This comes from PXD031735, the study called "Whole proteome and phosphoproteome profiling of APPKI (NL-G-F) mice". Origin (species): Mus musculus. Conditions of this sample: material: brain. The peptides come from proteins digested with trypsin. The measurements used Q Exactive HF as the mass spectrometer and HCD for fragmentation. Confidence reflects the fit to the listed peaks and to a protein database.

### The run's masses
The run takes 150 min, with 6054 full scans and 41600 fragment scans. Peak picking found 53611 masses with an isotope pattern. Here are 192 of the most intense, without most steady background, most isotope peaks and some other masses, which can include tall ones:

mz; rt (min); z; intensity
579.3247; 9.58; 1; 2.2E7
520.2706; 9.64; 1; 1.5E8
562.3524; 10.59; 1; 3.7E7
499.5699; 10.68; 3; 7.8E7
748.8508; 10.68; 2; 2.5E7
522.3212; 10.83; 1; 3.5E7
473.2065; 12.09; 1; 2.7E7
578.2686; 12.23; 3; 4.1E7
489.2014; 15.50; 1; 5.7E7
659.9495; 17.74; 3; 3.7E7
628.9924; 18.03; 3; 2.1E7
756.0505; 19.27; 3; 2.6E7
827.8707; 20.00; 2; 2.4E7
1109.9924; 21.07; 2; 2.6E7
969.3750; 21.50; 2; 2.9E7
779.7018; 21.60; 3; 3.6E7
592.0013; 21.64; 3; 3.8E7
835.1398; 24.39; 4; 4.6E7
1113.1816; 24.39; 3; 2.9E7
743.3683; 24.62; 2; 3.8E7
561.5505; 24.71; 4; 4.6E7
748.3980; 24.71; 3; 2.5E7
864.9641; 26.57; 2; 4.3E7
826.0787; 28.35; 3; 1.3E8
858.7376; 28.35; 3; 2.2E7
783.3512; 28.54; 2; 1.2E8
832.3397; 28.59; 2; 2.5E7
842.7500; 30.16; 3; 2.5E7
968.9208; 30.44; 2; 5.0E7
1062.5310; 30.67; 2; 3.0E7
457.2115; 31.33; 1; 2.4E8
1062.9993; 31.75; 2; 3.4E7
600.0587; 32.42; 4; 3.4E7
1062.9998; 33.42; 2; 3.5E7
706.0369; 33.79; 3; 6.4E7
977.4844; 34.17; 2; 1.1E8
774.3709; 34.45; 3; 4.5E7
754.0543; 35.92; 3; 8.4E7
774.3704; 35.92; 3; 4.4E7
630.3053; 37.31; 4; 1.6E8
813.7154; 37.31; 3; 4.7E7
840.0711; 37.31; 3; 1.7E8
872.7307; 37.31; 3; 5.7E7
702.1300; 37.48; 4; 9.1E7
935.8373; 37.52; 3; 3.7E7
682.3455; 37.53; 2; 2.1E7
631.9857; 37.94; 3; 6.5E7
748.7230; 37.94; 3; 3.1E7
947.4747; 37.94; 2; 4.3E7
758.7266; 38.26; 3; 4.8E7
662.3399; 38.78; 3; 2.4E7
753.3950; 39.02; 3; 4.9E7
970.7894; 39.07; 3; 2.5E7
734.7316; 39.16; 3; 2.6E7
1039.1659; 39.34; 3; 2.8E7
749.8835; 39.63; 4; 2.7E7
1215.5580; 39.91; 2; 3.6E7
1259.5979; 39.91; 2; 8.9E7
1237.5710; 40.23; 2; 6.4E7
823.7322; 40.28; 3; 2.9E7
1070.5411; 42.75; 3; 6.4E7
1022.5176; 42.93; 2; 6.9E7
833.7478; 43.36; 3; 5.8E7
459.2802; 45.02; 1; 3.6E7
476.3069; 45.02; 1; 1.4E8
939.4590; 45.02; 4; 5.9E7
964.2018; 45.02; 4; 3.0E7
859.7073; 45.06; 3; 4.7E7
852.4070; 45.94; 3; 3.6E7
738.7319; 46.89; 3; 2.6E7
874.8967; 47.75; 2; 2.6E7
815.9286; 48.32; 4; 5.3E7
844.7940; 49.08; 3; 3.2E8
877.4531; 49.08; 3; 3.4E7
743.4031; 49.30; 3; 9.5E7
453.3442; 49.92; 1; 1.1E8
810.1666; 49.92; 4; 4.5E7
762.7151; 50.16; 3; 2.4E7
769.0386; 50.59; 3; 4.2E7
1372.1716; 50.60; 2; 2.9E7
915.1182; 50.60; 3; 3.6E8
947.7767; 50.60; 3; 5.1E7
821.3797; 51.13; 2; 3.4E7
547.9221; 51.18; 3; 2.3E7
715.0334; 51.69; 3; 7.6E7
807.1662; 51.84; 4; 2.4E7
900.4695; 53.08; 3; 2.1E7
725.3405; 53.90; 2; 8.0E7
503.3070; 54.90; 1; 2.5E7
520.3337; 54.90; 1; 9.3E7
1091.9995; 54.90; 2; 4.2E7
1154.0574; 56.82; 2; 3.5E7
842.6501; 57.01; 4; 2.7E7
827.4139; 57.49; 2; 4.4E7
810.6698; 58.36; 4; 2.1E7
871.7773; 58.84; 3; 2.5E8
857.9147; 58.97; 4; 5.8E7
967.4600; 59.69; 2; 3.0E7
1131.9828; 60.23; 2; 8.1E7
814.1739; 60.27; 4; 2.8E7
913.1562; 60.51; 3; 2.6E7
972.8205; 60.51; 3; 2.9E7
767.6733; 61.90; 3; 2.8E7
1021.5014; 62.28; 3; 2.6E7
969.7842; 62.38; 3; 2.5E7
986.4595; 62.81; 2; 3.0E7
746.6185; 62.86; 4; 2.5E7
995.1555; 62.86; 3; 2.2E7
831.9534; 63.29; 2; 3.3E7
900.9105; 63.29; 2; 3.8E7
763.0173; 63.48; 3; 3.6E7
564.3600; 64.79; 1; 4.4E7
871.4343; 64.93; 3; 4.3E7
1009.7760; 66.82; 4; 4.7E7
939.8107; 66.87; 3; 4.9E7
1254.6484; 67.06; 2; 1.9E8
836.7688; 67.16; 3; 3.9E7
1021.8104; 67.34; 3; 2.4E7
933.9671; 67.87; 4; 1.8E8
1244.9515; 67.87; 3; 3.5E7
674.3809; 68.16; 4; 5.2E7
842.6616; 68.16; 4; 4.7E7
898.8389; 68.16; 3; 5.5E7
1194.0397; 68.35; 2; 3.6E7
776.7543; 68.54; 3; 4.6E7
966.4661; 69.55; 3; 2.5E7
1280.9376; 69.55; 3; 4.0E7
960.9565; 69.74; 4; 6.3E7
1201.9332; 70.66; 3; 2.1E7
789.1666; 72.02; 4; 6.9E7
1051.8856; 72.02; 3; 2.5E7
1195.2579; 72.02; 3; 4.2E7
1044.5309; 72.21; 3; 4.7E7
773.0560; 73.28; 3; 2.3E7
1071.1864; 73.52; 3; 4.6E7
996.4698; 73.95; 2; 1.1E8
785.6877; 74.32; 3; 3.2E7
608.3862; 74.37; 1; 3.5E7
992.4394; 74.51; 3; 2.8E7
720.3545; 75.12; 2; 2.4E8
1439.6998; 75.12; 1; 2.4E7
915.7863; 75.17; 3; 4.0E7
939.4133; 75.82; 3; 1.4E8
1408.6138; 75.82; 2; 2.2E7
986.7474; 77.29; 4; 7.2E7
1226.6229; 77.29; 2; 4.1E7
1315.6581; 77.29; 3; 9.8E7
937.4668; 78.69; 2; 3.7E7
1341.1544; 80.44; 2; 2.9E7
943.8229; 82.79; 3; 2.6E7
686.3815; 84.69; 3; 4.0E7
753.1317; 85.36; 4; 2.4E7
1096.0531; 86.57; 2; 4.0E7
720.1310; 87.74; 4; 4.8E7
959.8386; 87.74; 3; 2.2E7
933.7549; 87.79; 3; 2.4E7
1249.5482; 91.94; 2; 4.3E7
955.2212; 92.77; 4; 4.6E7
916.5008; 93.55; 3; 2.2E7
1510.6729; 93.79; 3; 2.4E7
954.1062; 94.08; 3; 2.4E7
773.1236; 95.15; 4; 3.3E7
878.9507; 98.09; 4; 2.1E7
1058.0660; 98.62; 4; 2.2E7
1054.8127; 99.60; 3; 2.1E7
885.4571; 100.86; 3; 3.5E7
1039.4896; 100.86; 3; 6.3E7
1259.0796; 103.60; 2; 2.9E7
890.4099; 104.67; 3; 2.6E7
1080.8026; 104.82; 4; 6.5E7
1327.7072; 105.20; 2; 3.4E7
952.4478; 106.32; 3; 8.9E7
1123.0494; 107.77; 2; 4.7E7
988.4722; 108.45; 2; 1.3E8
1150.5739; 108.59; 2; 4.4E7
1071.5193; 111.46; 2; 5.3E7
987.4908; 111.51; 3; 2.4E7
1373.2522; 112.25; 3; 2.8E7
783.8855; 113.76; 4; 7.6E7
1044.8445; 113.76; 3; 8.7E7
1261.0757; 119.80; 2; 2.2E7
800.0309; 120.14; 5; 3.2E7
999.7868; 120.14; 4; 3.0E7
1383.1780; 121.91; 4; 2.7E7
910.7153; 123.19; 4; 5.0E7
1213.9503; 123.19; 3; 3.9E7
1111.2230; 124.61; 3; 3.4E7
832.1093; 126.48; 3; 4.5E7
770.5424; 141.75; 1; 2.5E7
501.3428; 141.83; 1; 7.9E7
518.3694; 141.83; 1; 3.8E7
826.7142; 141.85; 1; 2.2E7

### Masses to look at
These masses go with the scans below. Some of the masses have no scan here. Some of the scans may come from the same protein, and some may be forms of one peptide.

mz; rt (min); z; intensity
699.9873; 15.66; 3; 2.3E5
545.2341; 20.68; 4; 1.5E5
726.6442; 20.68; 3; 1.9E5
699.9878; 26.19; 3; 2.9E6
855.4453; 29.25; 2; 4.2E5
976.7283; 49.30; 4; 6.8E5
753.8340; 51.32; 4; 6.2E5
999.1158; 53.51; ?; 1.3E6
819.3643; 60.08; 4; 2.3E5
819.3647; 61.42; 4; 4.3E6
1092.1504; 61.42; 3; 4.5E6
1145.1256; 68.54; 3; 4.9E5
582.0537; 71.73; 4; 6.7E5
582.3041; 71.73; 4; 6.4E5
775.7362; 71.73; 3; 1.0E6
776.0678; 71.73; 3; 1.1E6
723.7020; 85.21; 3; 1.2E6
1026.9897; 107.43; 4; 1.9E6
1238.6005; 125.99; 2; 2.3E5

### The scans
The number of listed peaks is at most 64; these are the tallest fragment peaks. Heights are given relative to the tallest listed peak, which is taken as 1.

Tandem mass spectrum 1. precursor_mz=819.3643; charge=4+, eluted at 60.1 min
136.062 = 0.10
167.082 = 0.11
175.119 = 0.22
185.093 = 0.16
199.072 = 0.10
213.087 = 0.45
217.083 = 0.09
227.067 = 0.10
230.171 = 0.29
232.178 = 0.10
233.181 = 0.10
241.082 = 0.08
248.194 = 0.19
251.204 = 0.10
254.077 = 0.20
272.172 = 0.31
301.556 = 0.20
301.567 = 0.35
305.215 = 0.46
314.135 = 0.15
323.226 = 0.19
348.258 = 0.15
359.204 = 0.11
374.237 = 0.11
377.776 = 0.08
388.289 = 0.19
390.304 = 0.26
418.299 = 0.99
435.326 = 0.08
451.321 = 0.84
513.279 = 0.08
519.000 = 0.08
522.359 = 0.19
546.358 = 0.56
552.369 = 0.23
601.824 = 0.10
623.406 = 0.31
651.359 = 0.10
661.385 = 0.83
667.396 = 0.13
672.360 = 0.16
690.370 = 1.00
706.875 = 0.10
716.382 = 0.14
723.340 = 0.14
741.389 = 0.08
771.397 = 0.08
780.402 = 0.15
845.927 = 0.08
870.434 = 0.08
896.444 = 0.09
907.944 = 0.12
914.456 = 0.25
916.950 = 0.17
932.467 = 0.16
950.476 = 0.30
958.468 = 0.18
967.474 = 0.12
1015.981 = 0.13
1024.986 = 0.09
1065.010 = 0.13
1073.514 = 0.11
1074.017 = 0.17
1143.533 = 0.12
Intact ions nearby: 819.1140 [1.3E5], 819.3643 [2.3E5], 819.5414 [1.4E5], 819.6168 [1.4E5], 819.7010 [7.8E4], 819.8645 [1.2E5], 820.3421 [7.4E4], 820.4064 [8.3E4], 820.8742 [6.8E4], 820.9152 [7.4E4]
Matched peaks:
ion	m/z
y1	175.119
y2	272.172
y3	359.204
y6	690.370
b1	418.299
b2	546.358
b3	661.385
y6-H2O	672.360
y11-H3PO4 2+	601.824
y12-H3PO4 2+	651.359
y14-H3PO4 2+	780.402
y17-H3PO4 2+	916.950
y18-H3PO4 2+	967.474
y19-H3PO4 2+	1024.986
y20-H3PO4 2+	1073.514
b6-H3PO4	932.467
a1	390.304
internal PDT	314.135
whole tag	305.215
y20-H3PO4 2+ iso1	1074.017
First choice: [TMTpro]-LQDSS[Phospho]DPDTGSEEEVSSRLS[Phospho]PPHSPR with an M+1 precursor (uncertain, 40%); alternatively [TMTpro]-LQDS[Phospho]SDPDTGSEEEVSSRLS[Phospho]PPHSPR with an M+1 precursor (outside chance, 35%); alternatively [TMTpro]-LQDSS[Phospho]DPDTGSEEEVSS[Phospho]RLSPPHSPR with an M+1 precursor (outside chance, 5%); alternatively [TMTpro]-LQDSS[Phospho]DPDTGSEEEVS[Phospho]SRLSPPHSPR with an M+1 precursor (outside chance, 5%)
The peaks do not settle the modification site.

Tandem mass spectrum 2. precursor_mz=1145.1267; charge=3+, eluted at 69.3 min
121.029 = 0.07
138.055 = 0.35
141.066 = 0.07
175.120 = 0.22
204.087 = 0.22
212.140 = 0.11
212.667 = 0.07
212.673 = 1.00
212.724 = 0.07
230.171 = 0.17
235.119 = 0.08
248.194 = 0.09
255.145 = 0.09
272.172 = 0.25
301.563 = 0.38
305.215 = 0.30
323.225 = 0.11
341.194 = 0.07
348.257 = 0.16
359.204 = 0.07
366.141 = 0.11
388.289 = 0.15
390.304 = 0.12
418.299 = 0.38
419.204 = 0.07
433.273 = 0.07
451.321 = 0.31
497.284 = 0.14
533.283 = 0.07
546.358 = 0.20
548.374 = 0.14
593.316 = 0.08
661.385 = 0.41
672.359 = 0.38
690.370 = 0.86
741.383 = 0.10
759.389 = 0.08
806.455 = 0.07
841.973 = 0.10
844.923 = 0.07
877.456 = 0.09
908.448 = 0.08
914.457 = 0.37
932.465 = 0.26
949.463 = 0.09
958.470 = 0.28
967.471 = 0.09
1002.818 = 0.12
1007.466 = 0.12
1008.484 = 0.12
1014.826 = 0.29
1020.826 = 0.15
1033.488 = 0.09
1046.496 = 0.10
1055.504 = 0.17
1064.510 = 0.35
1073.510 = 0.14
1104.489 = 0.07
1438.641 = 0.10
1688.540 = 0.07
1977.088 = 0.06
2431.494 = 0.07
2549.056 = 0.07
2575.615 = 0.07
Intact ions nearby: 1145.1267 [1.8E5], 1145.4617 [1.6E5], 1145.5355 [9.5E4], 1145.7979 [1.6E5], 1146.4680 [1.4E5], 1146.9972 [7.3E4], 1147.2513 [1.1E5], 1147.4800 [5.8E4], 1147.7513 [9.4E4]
Matched peaks:
ion	m/z
y1	175.120
y2	272.172
y3	359.204
y5	593.316
y6	690.370
b1	418.299
b2	546.358
b3	661.385
y2-NH3	255.145
y3-H2O	341.194
y6-H2O	672.359
y7-H3PO4	759.389
y15-H3PO4 2+	844.923
b6-H3PO4	932.465
a1	390.304
internal PPHS	419.204
whole tag	305.215
First choice: [TMTpro]-LQDSS[Phospho]DPDT[Phospho]GS[Phospho]EEEVSSRLS[Phospho]PPHSPR (outside chance, 30%); alternatively [TMTpro]-LQDS[Phospho]SDPDT[Phospho]GS[Phospho]EEEVSSRLS[Phospho]PPHSPR (outside chance, 15%); alternatively [TMTpro]-LQDSS[Phospho]DPDTGS[Phospho]EEEVSS[Phospho]RLS[Phospho]PPHSPR (outside chance, 5%); alternatively [TMTpro]-LQDSS[Phospho]DPDTGSEEEVS[Phospho]S[Phospho]RLS[Phospho]PPHSPR (outside chance, 5%)
The peaks do not settle the modification site.

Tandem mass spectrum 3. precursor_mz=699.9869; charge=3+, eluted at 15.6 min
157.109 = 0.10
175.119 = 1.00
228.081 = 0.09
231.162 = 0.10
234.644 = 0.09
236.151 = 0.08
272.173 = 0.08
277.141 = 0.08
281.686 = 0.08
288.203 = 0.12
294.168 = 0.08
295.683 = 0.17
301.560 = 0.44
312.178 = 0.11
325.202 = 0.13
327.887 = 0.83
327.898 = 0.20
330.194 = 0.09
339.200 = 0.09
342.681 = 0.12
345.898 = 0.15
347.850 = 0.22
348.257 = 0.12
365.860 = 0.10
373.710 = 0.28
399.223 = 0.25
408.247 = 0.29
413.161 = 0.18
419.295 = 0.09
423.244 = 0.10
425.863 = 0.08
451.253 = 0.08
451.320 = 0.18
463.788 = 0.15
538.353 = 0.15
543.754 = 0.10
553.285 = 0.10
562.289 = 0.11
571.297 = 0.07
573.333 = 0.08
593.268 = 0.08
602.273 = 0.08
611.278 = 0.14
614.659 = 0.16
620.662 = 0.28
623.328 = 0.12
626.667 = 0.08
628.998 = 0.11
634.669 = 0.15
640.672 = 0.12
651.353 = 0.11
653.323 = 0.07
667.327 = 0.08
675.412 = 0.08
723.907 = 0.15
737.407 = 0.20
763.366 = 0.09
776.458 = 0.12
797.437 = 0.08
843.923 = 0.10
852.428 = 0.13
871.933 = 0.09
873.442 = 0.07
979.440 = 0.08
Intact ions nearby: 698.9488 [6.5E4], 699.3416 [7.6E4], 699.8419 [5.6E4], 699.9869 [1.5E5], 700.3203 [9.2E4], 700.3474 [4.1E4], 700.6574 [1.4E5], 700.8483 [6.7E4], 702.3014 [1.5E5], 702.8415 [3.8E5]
Matched peaks:
ion	m/z
y1	175.119
y3 2+	234.644
y5 2+	342.681
y6	797.437
y6 2+	399.223
b1 2+	231.162
b2 2+	295.683
b3 2+	339.200
y1-H2O	157.109
y3-NH3	451.253
b2-NH3	573.333
b3-H2O 2+	330.194
b4-H3PO4 2+	373.710
b5-H3PO4 2+	423.244
b7-H3PO4 2+	602.273
prec-H3PO4 3+	667.327
First choice: [TMTpro]-RESS[Phospho]VY[Phospho]DISEHRR (uncertain, 50%); alternatively [TMTpro]-RES[Phospho]SVY[Phospho]DISEHRR (uncertain, 45%)
The peaks do not settle the modification site.

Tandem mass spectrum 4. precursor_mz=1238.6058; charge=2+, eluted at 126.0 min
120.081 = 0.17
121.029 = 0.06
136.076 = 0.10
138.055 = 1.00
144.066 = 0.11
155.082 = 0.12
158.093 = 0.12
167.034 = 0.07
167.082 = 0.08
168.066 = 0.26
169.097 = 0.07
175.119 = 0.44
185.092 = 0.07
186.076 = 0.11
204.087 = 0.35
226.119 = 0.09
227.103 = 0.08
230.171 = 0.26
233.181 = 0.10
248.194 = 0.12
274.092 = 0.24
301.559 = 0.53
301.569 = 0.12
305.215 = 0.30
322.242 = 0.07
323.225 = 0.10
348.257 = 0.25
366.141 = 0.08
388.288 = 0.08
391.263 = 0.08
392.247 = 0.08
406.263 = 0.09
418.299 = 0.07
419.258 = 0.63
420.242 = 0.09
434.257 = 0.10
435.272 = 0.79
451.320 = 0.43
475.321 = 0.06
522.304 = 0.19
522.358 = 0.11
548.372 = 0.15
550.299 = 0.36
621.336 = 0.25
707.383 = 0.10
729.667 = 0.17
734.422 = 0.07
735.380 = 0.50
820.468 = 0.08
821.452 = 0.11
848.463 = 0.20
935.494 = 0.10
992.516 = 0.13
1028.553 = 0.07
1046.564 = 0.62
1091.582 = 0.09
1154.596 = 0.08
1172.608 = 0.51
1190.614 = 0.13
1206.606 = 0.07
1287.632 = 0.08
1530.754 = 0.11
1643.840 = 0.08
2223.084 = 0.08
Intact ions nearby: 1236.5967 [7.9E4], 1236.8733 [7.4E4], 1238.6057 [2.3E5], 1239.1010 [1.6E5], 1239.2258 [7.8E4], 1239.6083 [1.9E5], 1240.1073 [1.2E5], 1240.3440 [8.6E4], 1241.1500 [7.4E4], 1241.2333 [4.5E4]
Matched peaks:
ion	m/z
y1	175.119
y3	435.272
y6	734.422
y7	821.452
y9	1046.564
b1	419.258
b2	550.299
b3	621.336
b4	735.380
b5	848.463
b6	935.494
b7	992.516
b8	1091.582
b9	1206.606
y1-NH3	158.093
y9-H2O	1028.553
y11-H3PO4	1172.608
y12-H3PO4	1287.632
y15-H3PO4	1530.754
y16-H3PO4	1643.840
a1	391.263
a2	522.304
a4	707.383
a5	820.468
internal PQ	226.119
imm. F	120.081
whole tag	305.215
First choice: [TMTpro]-NMANLSGVN[Deamidated]GS[Phospho]PQSALDFIR (probable, 90%)

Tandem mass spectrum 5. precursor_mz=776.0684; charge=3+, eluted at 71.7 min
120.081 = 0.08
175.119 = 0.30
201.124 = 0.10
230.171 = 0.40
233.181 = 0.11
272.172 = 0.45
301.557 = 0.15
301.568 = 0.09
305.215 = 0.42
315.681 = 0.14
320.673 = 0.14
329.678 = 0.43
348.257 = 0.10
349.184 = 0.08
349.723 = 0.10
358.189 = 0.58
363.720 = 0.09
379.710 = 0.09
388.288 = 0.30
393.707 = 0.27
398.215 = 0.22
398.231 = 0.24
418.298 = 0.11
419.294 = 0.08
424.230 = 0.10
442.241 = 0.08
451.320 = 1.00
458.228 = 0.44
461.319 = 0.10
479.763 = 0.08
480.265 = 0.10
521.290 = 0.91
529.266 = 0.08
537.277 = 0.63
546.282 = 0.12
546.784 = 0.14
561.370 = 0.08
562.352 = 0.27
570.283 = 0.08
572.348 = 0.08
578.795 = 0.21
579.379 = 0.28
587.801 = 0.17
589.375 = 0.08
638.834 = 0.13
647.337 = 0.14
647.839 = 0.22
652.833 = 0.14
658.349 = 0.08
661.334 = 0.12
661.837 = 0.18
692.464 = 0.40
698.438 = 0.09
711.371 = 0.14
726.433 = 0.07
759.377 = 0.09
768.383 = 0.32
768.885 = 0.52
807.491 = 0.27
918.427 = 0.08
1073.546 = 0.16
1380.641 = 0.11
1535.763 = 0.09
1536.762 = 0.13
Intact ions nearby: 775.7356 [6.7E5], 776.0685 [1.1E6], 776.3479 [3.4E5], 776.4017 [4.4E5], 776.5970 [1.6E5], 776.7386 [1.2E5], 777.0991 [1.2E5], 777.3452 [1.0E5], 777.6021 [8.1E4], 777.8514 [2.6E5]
Matched peaks:
ion	m/z
y1	451.320
y2	579.379
y3	692.464
y4	807.491
b1	461.319
b2	589.375
b3	726.433
b3 2+	363.720
y2-H2O	561.370
y2-NH3	562.352
b2-NH3	572.348
b4-H3PO4 2+	398.231
b5-H3PO4 2+	479.763
b6-H3PO4	1073.546
b6-H3PO4 2+	537.277
b7-H3PO4 2+	587.801
b8-H3PO4 2+	661.334
b10-H3PO4	1535.763
b10-H3PO4 2+	768.383
a3	698.438
imm. F	120.081
whole tag	305.215
b5-H3PO4 2+ iso1	480.265
b8-H3PO4 2+ iso1	661.837
b10-H3PO4 2+ iso1	768.885
b10-H3PO4 iso1	1536.762
First choice: [TMTpro]-RQHS[Phospho]YDTFVDLQK[TMTpro] with an M+1 precursor (probable, 90%)

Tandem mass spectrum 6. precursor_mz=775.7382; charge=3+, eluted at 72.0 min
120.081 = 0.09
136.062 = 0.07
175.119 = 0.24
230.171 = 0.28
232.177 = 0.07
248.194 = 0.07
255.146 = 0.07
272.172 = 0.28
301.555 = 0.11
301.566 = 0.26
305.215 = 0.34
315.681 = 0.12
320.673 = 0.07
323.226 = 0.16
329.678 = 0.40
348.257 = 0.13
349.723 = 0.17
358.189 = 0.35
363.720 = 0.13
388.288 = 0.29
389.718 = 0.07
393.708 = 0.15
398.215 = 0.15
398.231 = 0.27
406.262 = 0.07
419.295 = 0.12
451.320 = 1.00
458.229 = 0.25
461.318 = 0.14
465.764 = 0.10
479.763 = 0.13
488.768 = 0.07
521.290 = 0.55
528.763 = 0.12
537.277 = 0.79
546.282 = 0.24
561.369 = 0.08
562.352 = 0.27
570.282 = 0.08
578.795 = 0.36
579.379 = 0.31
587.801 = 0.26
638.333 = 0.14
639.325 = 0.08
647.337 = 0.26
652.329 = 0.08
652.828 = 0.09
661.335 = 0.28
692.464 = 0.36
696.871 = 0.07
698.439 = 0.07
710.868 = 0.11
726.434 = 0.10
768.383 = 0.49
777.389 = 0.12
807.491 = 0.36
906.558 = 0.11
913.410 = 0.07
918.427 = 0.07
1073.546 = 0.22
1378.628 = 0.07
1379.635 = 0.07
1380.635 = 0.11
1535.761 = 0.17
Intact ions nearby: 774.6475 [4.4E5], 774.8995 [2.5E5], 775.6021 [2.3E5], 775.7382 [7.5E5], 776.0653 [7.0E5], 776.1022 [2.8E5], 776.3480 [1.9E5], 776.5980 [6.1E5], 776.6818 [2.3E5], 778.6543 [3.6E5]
Matched peaks:
ion	m/z
y1	451.320
y2	579.379
y3	692.464
y4	807.491
y5	906.558
b1	461.318
b3	726.434
b3 2+	363.720
y2-H2O	561.369
y2-NH3	562.352
b4-H3PO4 2+	398.231
b5-H3PO4 2+	479.763
b6-H3PO4	1073.546
b6-H3PO4 2+	537.277
b7-H3PO4 2+	587.801
b8-H3PO4 2+	661.335
b9-H3PO4 2+	710.868
b10-H3PO4	1535.761
b10-H3PO4 2+	768.383
a3	698.439
imm. F	120.081
whole tag	305.215
First choice: [TMTpro]-RQHS[Phospho]YDTFVDLQK[TMTpro] (secure, 99%)

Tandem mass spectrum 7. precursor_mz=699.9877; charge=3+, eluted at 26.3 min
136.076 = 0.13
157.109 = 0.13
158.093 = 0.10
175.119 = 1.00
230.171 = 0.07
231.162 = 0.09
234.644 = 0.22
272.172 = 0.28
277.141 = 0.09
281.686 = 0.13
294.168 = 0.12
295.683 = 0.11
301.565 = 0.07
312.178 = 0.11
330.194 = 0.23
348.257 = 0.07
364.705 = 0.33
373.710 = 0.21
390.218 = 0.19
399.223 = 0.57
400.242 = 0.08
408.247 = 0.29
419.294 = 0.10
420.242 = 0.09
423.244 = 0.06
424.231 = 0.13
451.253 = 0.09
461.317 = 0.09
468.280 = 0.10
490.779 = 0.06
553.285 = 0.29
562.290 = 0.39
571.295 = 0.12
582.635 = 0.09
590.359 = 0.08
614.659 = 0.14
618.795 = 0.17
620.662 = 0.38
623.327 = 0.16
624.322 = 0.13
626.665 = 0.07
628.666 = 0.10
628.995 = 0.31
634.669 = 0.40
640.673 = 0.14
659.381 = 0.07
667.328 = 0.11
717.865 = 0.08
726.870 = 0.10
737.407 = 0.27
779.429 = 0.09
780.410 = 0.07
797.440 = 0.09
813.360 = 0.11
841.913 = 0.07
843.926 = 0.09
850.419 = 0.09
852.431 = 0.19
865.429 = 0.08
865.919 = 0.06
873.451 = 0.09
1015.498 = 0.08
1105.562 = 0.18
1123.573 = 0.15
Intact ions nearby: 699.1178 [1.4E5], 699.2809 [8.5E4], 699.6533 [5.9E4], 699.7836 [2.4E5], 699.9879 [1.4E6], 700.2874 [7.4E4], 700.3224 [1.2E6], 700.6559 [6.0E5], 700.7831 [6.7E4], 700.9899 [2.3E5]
Matched peaks:
ion	m/z
y1	175.119
y3	468.280
y3 2+	234.644
b1	461.317
b1 2+	231.162
b2	590.359
b2 2+	295.683
y1-H2O	157.109
y1-NH3	158.093
y3-NH3	451.253
y6-H3PO4	779.429
y6-H3PO4 2+	390.218
b3-H3PO4	659.381
b3-H3PO4 2+	330.194
b4-H3PO4 2+	373.710
b5-H3PO4 2+	423.244
b7-H3PO4	1123.573
b7-H3PO4 2+	562.290
prec-H3PO4 3+	667.328
imm. Y	136.076
First choice: [TMTpro]-RES[Phospho]SVYDIS[Phospho]EHRR (favoured, 65%); alternatively [TMTpro]-RES[Phospho]SVY[Phospho]DISEHRR (outside chance, 25%); alternatively [TMTpro]-RESS[Phospho]VYDIS[Phospho]EHRR (outside chance, 5%)
The peaks do not settle the modification site.

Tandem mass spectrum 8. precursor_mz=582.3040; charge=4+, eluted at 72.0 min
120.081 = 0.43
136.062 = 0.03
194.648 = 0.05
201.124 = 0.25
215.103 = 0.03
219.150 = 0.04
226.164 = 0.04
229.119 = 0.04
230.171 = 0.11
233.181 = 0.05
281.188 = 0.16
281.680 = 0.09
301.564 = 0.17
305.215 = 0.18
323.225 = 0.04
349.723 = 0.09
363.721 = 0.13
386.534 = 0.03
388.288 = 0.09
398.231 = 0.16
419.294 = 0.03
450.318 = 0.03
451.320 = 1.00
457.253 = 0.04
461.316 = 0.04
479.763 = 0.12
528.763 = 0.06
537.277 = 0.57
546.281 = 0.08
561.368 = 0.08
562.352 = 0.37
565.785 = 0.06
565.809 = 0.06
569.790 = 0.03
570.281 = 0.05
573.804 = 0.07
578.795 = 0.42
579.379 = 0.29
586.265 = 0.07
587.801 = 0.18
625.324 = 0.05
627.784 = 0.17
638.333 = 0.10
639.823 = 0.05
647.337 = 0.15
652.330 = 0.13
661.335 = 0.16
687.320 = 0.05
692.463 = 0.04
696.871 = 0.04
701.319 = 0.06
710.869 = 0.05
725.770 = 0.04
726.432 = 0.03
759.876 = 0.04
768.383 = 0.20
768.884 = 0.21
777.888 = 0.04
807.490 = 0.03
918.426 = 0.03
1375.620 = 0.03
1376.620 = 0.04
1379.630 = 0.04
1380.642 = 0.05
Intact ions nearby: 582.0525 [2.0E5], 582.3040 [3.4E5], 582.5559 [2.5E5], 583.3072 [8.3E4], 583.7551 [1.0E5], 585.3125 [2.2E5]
Matched peaks:
ion	m/z
y1	451.320
y1 2+	226.164
y2	579.379
y3	692.463
y4	807.490
b1	461.316
b3	726.432
b3 2+	363.721
b6 2+	586.265
y2-H2O	561.368
y2-NH3	562.352
y2-NH3 2+	281.680
b4-H3PO4 2+	398.231
b5-H3PO4 2+	479.763
b6-H3PO4 2+	537.277
b7-H3PO4 2+	587.801
b7-H2O 2+	627.784
b8-H3PO4 2+	661.335
b8-H2O 2+	701.319
b9-H3PO4 2+	710.869
b10-H3PO4 2+	768.383
internal DL-CO	201.124
internal VD	215.103
internal DL	229.119
imm. F	120.081
whole tag	305.215
b10-H3PO4 2+ iso1	768.884
First choice: [TMTpro]-RQHS[Phospho]YDTFVDLQK[TMTpro] with an M+1 precursor (secure, 99%)

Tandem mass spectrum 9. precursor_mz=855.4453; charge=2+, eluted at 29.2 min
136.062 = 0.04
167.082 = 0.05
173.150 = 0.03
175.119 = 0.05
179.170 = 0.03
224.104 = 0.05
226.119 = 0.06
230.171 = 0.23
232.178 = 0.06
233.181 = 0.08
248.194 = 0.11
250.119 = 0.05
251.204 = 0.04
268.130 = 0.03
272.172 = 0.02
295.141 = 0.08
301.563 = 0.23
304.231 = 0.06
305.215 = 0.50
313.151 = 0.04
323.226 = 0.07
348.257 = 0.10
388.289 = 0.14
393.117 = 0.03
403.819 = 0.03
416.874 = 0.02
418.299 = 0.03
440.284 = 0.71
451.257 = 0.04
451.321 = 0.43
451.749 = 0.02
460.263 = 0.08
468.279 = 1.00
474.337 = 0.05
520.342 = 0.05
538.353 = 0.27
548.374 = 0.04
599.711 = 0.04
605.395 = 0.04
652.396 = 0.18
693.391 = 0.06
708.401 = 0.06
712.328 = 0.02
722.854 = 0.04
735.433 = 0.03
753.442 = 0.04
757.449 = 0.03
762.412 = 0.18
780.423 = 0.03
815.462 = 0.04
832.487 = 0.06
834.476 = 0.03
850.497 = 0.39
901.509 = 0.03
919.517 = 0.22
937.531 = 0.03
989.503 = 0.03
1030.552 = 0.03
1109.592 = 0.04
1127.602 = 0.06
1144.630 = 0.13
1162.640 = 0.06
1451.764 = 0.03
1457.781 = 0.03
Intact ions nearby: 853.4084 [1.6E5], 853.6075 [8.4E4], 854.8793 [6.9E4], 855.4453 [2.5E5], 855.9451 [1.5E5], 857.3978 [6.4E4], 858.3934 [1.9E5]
Matched peaks:
ion	m/z
y1	451.321
y2	538.353
y3	652.396
y4	753.442
y5	850.497
b1	468.279
b3	693.391
y2-H2O	520.342
y4-H2O	735.433
y5-H2O	832.487
y6-H3PO4	919.517
y6-H3PO4 2+	460.263
y8-H3PO4	1144.630
b4-H3PO4	762.412
a1	440.284
internal PQ	226.119
internal PTN-H2O	295.141
internal PTN	313.151
internal PQS[Phospho]	393.117
whole tag	305.215
First choice: [TMTpro]-YPQS[Phospho]PTNSK[TMTpro] (secure, 99%)

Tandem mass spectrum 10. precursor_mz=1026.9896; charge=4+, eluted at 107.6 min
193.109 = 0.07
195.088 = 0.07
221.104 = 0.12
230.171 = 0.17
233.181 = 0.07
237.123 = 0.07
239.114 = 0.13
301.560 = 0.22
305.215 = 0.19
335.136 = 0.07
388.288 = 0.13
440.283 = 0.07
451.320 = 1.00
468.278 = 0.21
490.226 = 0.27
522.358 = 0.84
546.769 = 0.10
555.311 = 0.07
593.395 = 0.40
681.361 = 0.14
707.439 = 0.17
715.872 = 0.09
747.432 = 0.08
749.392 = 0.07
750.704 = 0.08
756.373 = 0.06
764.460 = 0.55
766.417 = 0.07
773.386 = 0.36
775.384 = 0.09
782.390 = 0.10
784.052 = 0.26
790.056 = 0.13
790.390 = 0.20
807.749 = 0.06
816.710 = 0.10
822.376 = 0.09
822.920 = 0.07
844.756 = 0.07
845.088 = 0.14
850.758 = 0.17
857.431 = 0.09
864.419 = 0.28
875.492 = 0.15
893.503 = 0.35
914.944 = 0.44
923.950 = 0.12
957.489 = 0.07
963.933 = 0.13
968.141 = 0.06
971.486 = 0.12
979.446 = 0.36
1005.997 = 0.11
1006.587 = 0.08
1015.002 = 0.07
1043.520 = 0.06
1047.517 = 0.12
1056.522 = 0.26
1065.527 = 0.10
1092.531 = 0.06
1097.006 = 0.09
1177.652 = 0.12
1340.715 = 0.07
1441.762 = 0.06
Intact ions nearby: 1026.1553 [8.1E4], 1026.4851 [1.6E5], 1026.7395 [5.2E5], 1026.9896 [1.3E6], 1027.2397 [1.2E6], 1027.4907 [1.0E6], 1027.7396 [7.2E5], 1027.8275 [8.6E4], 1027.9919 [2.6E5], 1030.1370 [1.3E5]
Matched peaks:
ion	m/z
y1	451.320
y2	522.358
y3	593.395
y4	707.439
y5	764.460
y6	893.503
y7	1006.587
y9	1177.652
y10	1340.715
y11	1441.762
b1	468.278
b2	555.311
b4	749.392
b5	864.419
b6	979.446
b6 2+	490.226
b7	1092.531
b7 2+	546.769
b9 2+	681.361
b11 2+	822.376
y5-NH3	747.432
y6-H2O	875.492
b10-H3PO4 2+	715.872
b11-H3PO4 2+	773.386
b12-H3PO4 2+	822.920
b14-H3PO4 2+	923.950
b14-H2O 2+	963.933
a1	440.283
internal GH	195.088
internal TH-H2O	221.104
internal TH	239.114
internal YGN	335.136
whole tag	305.215
First choice: [TMTpro]-YSGHDDLIRS[Phospho]DVSDIS[Phospho]THTVTYGNIEGNAAK[TMTpro] with an M+1 precursor (outside chance, 35%); alternatively [TMTpro]-YSGHDDLIRS[Phospho]DVS[Phospho]DISTHTVTYGNIEGNAAK[TMTpro] with an M+1 precursor (outside chance, 25%); alternatively [TMTpro]-YSGHDDLIRS[Phospho]DVSDIST[Phospho]HTVTYGNIEGNAAK[TMTpro] with an M+1 precursor (outside chance, 20%); alternatively [TMTpro]-YSGHDDLIRS[Phospho]DVSDISTHT[Phospho]VTYGNIEGNAAK[TMTpro] with an M+1 precursor (outside chance, 15%)
The peaks do not settle the modification site.

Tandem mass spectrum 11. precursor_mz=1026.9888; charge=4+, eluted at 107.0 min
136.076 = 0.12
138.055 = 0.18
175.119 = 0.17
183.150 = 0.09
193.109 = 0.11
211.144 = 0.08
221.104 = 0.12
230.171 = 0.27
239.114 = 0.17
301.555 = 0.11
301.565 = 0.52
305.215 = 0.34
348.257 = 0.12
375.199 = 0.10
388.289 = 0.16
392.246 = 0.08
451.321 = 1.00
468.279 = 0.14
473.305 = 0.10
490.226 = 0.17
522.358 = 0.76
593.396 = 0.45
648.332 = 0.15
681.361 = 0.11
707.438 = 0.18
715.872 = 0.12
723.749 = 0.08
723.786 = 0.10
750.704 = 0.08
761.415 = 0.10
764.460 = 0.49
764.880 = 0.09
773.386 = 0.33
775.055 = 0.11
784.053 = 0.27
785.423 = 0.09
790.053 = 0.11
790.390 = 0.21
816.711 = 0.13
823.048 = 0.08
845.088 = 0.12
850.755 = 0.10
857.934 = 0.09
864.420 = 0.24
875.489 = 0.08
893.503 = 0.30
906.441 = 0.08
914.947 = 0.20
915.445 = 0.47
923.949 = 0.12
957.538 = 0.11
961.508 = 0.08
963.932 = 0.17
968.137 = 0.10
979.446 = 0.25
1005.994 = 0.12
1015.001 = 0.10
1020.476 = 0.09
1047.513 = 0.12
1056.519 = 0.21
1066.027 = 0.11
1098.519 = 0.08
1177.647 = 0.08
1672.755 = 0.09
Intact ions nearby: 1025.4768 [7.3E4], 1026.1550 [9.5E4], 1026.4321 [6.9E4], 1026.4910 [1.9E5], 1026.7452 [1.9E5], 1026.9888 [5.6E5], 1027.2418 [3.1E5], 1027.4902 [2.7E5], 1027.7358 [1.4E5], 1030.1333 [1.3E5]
Matched peaks:
ion	m/z
y1	451.321
y2	522.358
y3	593.396
y4	707.438
y5	764.460
y6	893.503
y9	1177.647
b1	468.279
b4 2+	375.199
b5	864.420
b6	979.446
b6 2+	490.226
b9 2+	681.361
y6-H2O	875.489
b10-H3PO4 2+	715.872
b11-H3PO4 2+	773.386
b14-H3PO4 2+	963.932
b15-H3PO4 2+	1020.476
internal TH-H2O	221.104
internal TH	239.114
imm. Y	136.076
whole tag	305.215
First choice: [TMTpro]-YSGHDDLIRS[Phospho]DVS[Phospho]DISTHTVTYGNIEGNAAK[TMTpro] with an M+1 precursor (favoured, 75%); alternatively [TMTpro]-YSGHDDLIRS[Phospho]DVSDIS[Phospho]THTVTYGNIEGNAAK[TMTpro] with an M+1 precursor (outside chance, 10%)
The peaks do not settle the modification site.

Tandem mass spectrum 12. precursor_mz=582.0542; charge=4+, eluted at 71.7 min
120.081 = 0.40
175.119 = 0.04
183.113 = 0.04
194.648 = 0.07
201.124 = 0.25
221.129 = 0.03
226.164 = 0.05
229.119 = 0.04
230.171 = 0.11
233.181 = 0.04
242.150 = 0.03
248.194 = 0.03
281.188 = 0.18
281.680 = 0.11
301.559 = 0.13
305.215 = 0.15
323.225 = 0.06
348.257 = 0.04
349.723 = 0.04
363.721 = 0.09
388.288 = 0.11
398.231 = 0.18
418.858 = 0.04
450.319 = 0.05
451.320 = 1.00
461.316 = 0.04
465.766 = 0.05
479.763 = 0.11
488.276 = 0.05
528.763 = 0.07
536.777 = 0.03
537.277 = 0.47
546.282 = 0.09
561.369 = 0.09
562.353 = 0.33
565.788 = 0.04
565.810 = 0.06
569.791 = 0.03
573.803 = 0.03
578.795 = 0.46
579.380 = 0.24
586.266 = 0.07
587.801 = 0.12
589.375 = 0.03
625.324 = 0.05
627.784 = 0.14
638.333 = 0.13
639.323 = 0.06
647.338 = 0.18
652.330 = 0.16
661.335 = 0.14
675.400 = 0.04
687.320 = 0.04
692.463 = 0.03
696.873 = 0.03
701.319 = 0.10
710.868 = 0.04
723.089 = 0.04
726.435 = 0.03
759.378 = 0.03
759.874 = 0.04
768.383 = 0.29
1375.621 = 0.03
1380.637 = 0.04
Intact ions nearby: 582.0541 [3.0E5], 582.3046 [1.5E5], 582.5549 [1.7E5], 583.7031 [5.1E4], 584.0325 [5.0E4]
The same neutral mass as scan 6, at another charge and at about the same time. Recurring here: scan 6's b1, b3, b3 2+, y1, y2 and y3.
Matched peaks:
ion	m/z
y1	451.320
y1 2+	226.164
y2	579.380
y3	692.463
b1	461.316
b2	589.375
b3	726.435
b3 2+	363.721
b6 2+	586.266
y2-H2O	561.369
y2-NH3	562.353
y2-NH3 2+	281.680
b4-H3PO4 2+	398.231
b5-H3PO4 2+	479.763
b6-H3PO4 2+	537.277
b7-H3PO4 2+	587.801
b7-H2O 2+	627.784
b8-H3PO4 2+	661.335
b8-H2O 2+	701.319
b9-H3PO4 2+	710.868
b10-H3PO4 2+	768.383
internal DL-CO	201.124
internal DL	229.119
internal LQ	242.150
imm. F	120.081
whole tag	305.215
First choice: [TMTpro]-RQHS[Phospho]YDTFVDLQK[TMTpro] (secure, 99%)

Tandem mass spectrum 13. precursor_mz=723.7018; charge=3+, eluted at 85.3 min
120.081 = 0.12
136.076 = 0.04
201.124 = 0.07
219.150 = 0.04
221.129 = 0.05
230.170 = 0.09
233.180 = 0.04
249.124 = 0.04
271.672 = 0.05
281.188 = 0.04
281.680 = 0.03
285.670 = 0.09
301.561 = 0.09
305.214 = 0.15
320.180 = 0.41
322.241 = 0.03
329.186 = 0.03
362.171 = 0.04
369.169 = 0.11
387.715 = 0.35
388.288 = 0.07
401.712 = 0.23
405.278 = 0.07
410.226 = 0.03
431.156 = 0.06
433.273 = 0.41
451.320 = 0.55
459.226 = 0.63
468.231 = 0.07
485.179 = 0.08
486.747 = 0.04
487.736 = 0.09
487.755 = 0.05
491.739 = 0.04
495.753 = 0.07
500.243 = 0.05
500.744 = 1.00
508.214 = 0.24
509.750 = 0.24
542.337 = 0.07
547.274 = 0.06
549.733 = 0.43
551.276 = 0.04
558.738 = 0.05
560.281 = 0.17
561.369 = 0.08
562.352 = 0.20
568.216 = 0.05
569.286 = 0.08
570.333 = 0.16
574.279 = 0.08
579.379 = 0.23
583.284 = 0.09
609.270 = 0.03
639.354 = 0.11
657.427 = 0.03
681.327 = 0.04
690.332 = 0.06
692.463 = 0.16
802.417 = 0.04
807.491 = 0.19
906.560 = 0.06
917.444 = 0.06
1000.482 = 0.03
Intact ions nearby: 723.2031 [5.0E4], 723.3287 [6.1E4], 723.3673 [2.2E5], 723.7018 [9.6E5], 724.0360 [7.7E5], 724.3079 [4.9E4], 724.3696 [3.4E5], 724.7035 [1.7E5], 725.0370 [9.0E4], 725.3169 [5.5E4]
Compared with scan 12, this peptide measures about 156.10 Da lighter. Shared peaks include scan 12's y1, y2 and y3. Shifted by that mass, divided by the ion's charge: that scan's b2 to 433.273 (b1 here), b3 to 570.333 (b2 here), b3 2+ to 285.670 (b2 2+ here), b6 2+ to 508.214 (b5 2+ here).
Matched peaks:
ion	m/z
y1	451.320
y2	579.379
y3	692.463
y4	807.491
y5	906.560
b1	433.273
b2	570.333
b2 2+	285.670
b3 2+	369.169
b5 2+	508.214
b6 2+	558.738
y2-H2O	561.369
y2-NH3	562.352
y2-NH3 2+	281.680
b3-H3PO4	639.354
b3-H3PO4 2+	320.180
b4-H3PO4	802.417
b4-H3PO4 2+	401.712
b5-H3PO4	917.444
b5-H3PO4 2+	459.226
b6-H3PO4 2+	509.750
b6-H2O 2+	549.733
b7-H3PO4 2+	583.284
b9-H3PO4 2+	690.332
a1	405.278
a2	542.337
internal TF-CO	221.129
internal TF	249.124
internal FVD	362.171
imm. F	120.081
imm. Y	136.076
whole tag	305.214
First choice: [TMTpro]-QHS[Phospho]YDTFVDLQK[TMTpro] (secure, 99%)

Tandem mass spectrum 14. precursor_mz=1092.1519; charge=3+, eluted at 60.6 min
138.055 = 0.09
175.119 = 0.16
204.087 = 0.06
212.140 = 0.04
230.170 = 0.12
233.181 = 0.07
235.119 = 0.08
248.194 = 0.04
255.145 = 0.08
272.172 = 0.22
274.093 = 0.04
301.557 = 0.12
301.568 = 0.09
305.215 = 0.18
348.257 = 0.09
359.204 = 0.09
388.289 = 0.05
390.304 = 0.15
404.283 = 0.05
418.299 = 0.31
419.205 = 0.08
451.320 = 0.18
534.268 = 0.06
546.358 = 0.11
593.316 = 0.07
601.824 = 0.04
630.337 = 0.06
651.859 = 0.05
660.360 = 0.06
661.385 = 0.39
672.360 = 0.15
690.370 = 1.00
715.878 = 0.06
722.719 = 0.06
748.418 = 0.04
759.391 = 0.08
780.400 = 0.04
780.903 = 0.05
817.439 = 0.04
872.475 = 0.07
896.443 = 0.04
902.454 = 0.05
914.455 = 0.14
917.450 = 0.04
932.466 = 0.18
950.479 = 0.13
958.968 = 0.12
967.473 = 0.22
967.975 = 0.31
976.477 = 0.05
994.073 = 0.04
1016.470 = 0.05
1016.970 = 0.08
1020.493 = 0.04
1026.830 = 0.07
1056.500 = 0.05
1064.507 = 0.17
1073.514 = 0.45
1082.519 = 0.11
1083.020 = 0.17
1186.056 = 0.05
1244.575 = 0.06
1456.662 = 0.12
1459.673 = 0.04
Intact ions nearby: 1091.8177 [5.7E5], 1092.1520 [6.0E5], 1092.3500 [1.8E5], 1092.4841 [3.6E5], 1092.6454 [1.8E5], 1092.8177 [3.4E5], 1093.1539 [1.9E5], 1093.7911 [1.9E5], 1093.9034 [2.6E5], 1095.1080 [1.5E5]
Matched peaks:
ion	m/z
y1	175.119
y2	272.172
y3	359.204
y5	593.316
y6	690.370
y18 2+	1016.470
b1	418.299
b2	546.358
b3	661.385
b4	748.418
y2-NH3	255.145
y6-H2O	672.360
y7-H3PO4	759.391
y8-H3PO4	872.475
y11-H3PO4 2+	601.824
y13-H3PO4 2+	715.878
y14-H3PO4 2+	780.400
y18-H3PO4 2+	967.473
y20-H3PO4 2+	1073.514
b5-H3PO4	817.439
b6-H3PO4	932.466
a1	390.304
internal PH	235.119
internal PPHS	419.205
whole tag	305.215
y14-H3PO4 2+ iso1	780.903
y18-H3PO4 2+ iso1	967.975
y18 2+ iso1	1016.970
First choice: [TMTpro]-LQDSS[Phospho]DPDTGSEEEVSSRLS[Phospho]PPHSPR with an M+1 precursor (probable, 95%)

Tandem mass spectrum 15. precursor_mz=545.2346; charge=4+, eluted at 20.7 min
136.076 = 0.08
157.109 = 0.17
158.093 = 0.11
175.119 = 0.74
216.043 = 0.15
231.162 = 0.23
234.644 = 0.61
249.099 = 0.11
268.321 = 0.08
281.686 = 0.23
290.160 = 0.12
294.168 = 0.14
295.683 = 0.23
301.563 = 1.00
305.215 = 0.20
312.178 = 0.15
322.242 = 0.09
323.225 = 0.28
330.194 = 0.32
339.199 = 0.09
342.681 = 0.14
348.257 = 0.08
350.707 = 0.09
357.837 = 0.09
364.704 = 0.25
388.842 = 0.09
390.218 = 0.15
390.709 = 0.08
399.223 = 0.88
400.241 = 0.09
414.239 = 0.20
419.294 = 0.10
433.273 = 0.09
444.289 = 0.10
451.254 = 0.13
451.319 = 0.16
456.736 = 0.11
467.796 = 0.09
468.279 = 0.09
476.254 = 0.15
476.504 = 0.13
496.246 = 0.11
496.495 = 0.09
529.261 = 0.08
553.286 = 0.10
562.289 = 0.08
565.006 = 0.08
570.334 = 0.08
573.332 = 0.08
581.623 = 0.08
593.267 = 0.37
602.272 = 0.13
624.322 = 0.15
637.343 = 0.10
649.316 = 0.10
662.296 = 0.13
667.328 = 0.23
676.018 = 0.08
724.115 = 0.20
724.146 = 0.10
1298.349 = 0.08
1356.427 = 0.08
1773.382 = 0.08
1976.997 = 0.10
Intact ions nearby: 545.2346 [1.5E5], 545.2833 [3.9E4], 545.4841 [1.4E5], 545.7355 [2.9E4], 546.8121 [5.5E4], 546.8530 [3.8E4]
Matched peaks:
ion	m/z
y1	175.119
y3	468.279
y3 2+	234.644
y5 2+	342.681
y6 2+	399.223
y7 2+	456.736
b1 2+	231.162
b2 2+	295.683
y1-H2O	157.109
y1-NH3	158.093
y3-NH3	451.254
y4-H2O 2+	290.160
y5-NH3	667.328
y6-H2O 2+	390.218
y6-NH3 2+	390.709
y10-H3PO4 2+	662.296
b2-NH3	573.332
b3-H3PO4 2+	330.194
internal HR	294.168
imm. Y	136.076
imm. Y(ph)	216.043
whole tag	305.215
First choice: [TMTpro]-RES[Phospho]S[Phospho]VY[Phospho]DISEHRR (probable, 95%)

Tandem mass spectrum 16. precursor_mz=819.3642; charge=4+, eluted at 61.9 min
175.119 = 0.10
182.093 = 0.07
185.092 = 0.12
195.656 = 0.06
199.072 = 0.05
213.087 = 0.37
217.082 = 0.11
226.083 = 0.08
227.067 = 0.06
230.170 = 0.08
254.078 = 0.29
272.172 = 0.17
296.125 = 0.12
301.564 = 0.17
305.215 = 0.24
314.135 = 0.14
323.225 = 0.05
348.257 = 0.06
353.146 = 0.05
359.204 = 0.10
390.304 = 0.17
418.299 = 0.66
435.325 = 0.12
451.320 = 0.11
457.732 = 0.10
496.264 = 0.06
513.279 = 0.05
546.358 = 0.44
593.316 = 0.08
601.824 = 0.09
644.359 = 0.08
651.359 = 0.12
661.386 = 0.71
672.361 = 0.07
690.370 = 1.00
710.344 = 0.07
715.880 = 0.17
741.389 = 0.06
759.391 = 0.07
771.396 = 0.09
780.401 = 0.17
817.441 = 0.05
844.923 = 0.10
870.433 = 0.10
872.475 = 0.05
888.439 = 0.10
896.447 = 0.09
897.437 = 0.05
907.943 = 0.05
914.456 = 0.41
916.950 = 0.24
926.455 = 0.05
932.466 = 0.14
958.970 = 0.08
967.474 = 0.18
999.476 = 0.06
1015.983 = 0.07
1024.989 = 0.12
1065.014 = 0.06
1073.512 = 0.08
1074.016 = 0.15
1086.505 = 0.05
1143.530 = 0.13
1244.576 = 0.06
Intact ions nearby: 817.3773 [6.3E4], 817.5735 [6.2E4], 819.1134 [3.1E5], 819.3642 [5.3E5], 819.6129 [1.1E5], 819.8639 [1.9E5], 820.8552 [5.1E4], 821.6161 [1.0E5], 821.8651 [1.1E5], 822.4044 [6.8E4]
Matched peaks:
ion	m/z
y1	175.119
y2	272.172
y3	359.204
y4	496.264
y5	593.316
y6	690.370
b1	418.299
b2	546.358
b3	661.386
y6-H2O	672.361
y7-H3PO4	759.391
y8-H3PO4	872.475
y11-H3PO4 2+	601.824
y12-H3PO4 2+	651.359
y13-H3PO4 2+	715.880
y14-H3PO4 2+	780.401
y15-H3PO4 2+	844.923
y16-H3PO4 2+	888.439
y17-H3PO4 2+	916.950
y18-H3PO4 2+	967.474
y19-H3PO4 2+	1024.989
y20-H3PO4 2+	1073.512
b3-NH3	644.359
b5-H3PO4	817.441
b6-H3PO4	932.466
a1	390.304
internal SP	185.092
internal DT-H2O	199.072
internal DP	213.087
internal DT	217.082
internal PDT-H2O	296.125
internal PDT	314.135
whole tag	305.215
y20-H3PO4 2+ iso1	1074.016
First choice: [TMTpro]-LQDSS[Phospho]DPDTGSEEEVSSRLS[Phospho]PPHSPR with an M+1 precursor (uncertain, 55%); alternatively [TMTpro]-LQDS[Phospho]SDPDTGSEEEVSSRLS[Phospho]PPHSPR with an M+1 precursor (uncertain, 45%)
The peaks do not settle the modification site.

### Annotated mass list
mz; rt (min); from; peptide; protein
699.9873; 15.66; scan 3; [TMTpro]-RESS[Phospho]VY[Phospho]DISEHRR (site uncertain); Grin2b
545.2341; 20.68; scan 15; [TMTpro]-RES[Phospho]S[Phospho]VY[Phospho]DISEHRR; Grin2b
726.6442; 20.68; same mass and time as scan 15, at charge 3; [TMTpro]-RES[Phospho]S[Phospho]VY[Phospho]DISEHRR; Grin2b
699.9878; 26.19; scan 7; [TMTpro]-RES[Phospho]SVYDIS[Phospho]EHRR (site uncertain); Grin2b
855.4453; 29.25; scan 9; [TMTpro]-YPQS[Phospho]PTNSK[TMTpro]; Grin2b
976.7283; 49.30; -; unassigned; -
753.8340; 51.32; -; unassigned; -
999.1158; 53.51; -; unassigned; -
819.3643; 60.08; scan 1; [TMTpro]-LQDSS[Phospho]DPDTGSEEEVSSRLS[Phospho]PPHSPR with an M+1 precursor (site uncertain); Arhgef2
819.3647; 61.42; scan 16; [TMTpro]-LQDSS[Phospho]DPDTGSEEEVSSRLS[Phospho]PPHSPR with an M+1 precursor (site uncertain); Arhgef2
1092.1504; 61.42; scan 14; [TMTpro]-LQDSS[Phospho]DPDTGSEEEVSSRLS[Phospho]PPHSPR with an M+1 precursor; Arhgef2
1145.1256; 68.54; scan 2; [TMTpro]-LQDSS[Phospho]DPDT[Phospho]GS[Phospho]EEEVSSRLS[Phospho]PPHSPR (only a guess); Arhgef2, if the peptide is right
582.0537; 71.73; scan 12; [TMTpro]-RQHS[Phospho]YDTFVDLQK[TMTpro]; Grin2b
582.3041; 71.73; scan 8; [TMTpro]-RQHS[Phospho]YDTFVDLQK[TMTpro] with an M+1 precursor; Grin2b
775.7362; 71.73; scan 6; [TMTpro]-RQHS[Phospho]YDTFVDLQK[TMTpro]; Grin2b
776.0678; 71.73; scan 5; [TMTpro]-RQHS[Phospho]YDTFVDLQK[TMTpro] with an M+1 precursor; Grin2b
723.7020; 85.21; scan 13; [TMTpro]-QHS[Phospho]YDTFVDLQK[TMTpro]; Grin2b
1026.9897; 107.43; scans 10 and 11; [TMTpro]-YSGHDDLIRS[Phospho]DVS[Phospho]DISTHTVTYGNIEGNAAK[TMTpro] with an M+1 precursor (site uncertain); Grin2b
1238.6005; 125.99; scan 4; [TMTpro]-NMANLSGVN[Deamidated]GS[Phospho]PQSALDFIR; Grin2b

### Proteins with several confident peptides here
- Scans 3, 4, 5, 6, 7, 8, 9, 10, 11, 12, 13 and 15: 6 peptides of Glutamate receptor ionotropic, NMDA 2B (Grin2b, Q01097). These scans cover residues 907-939, 1049-1079, 1281-1289 and 1300-1312 of its 1482 residues.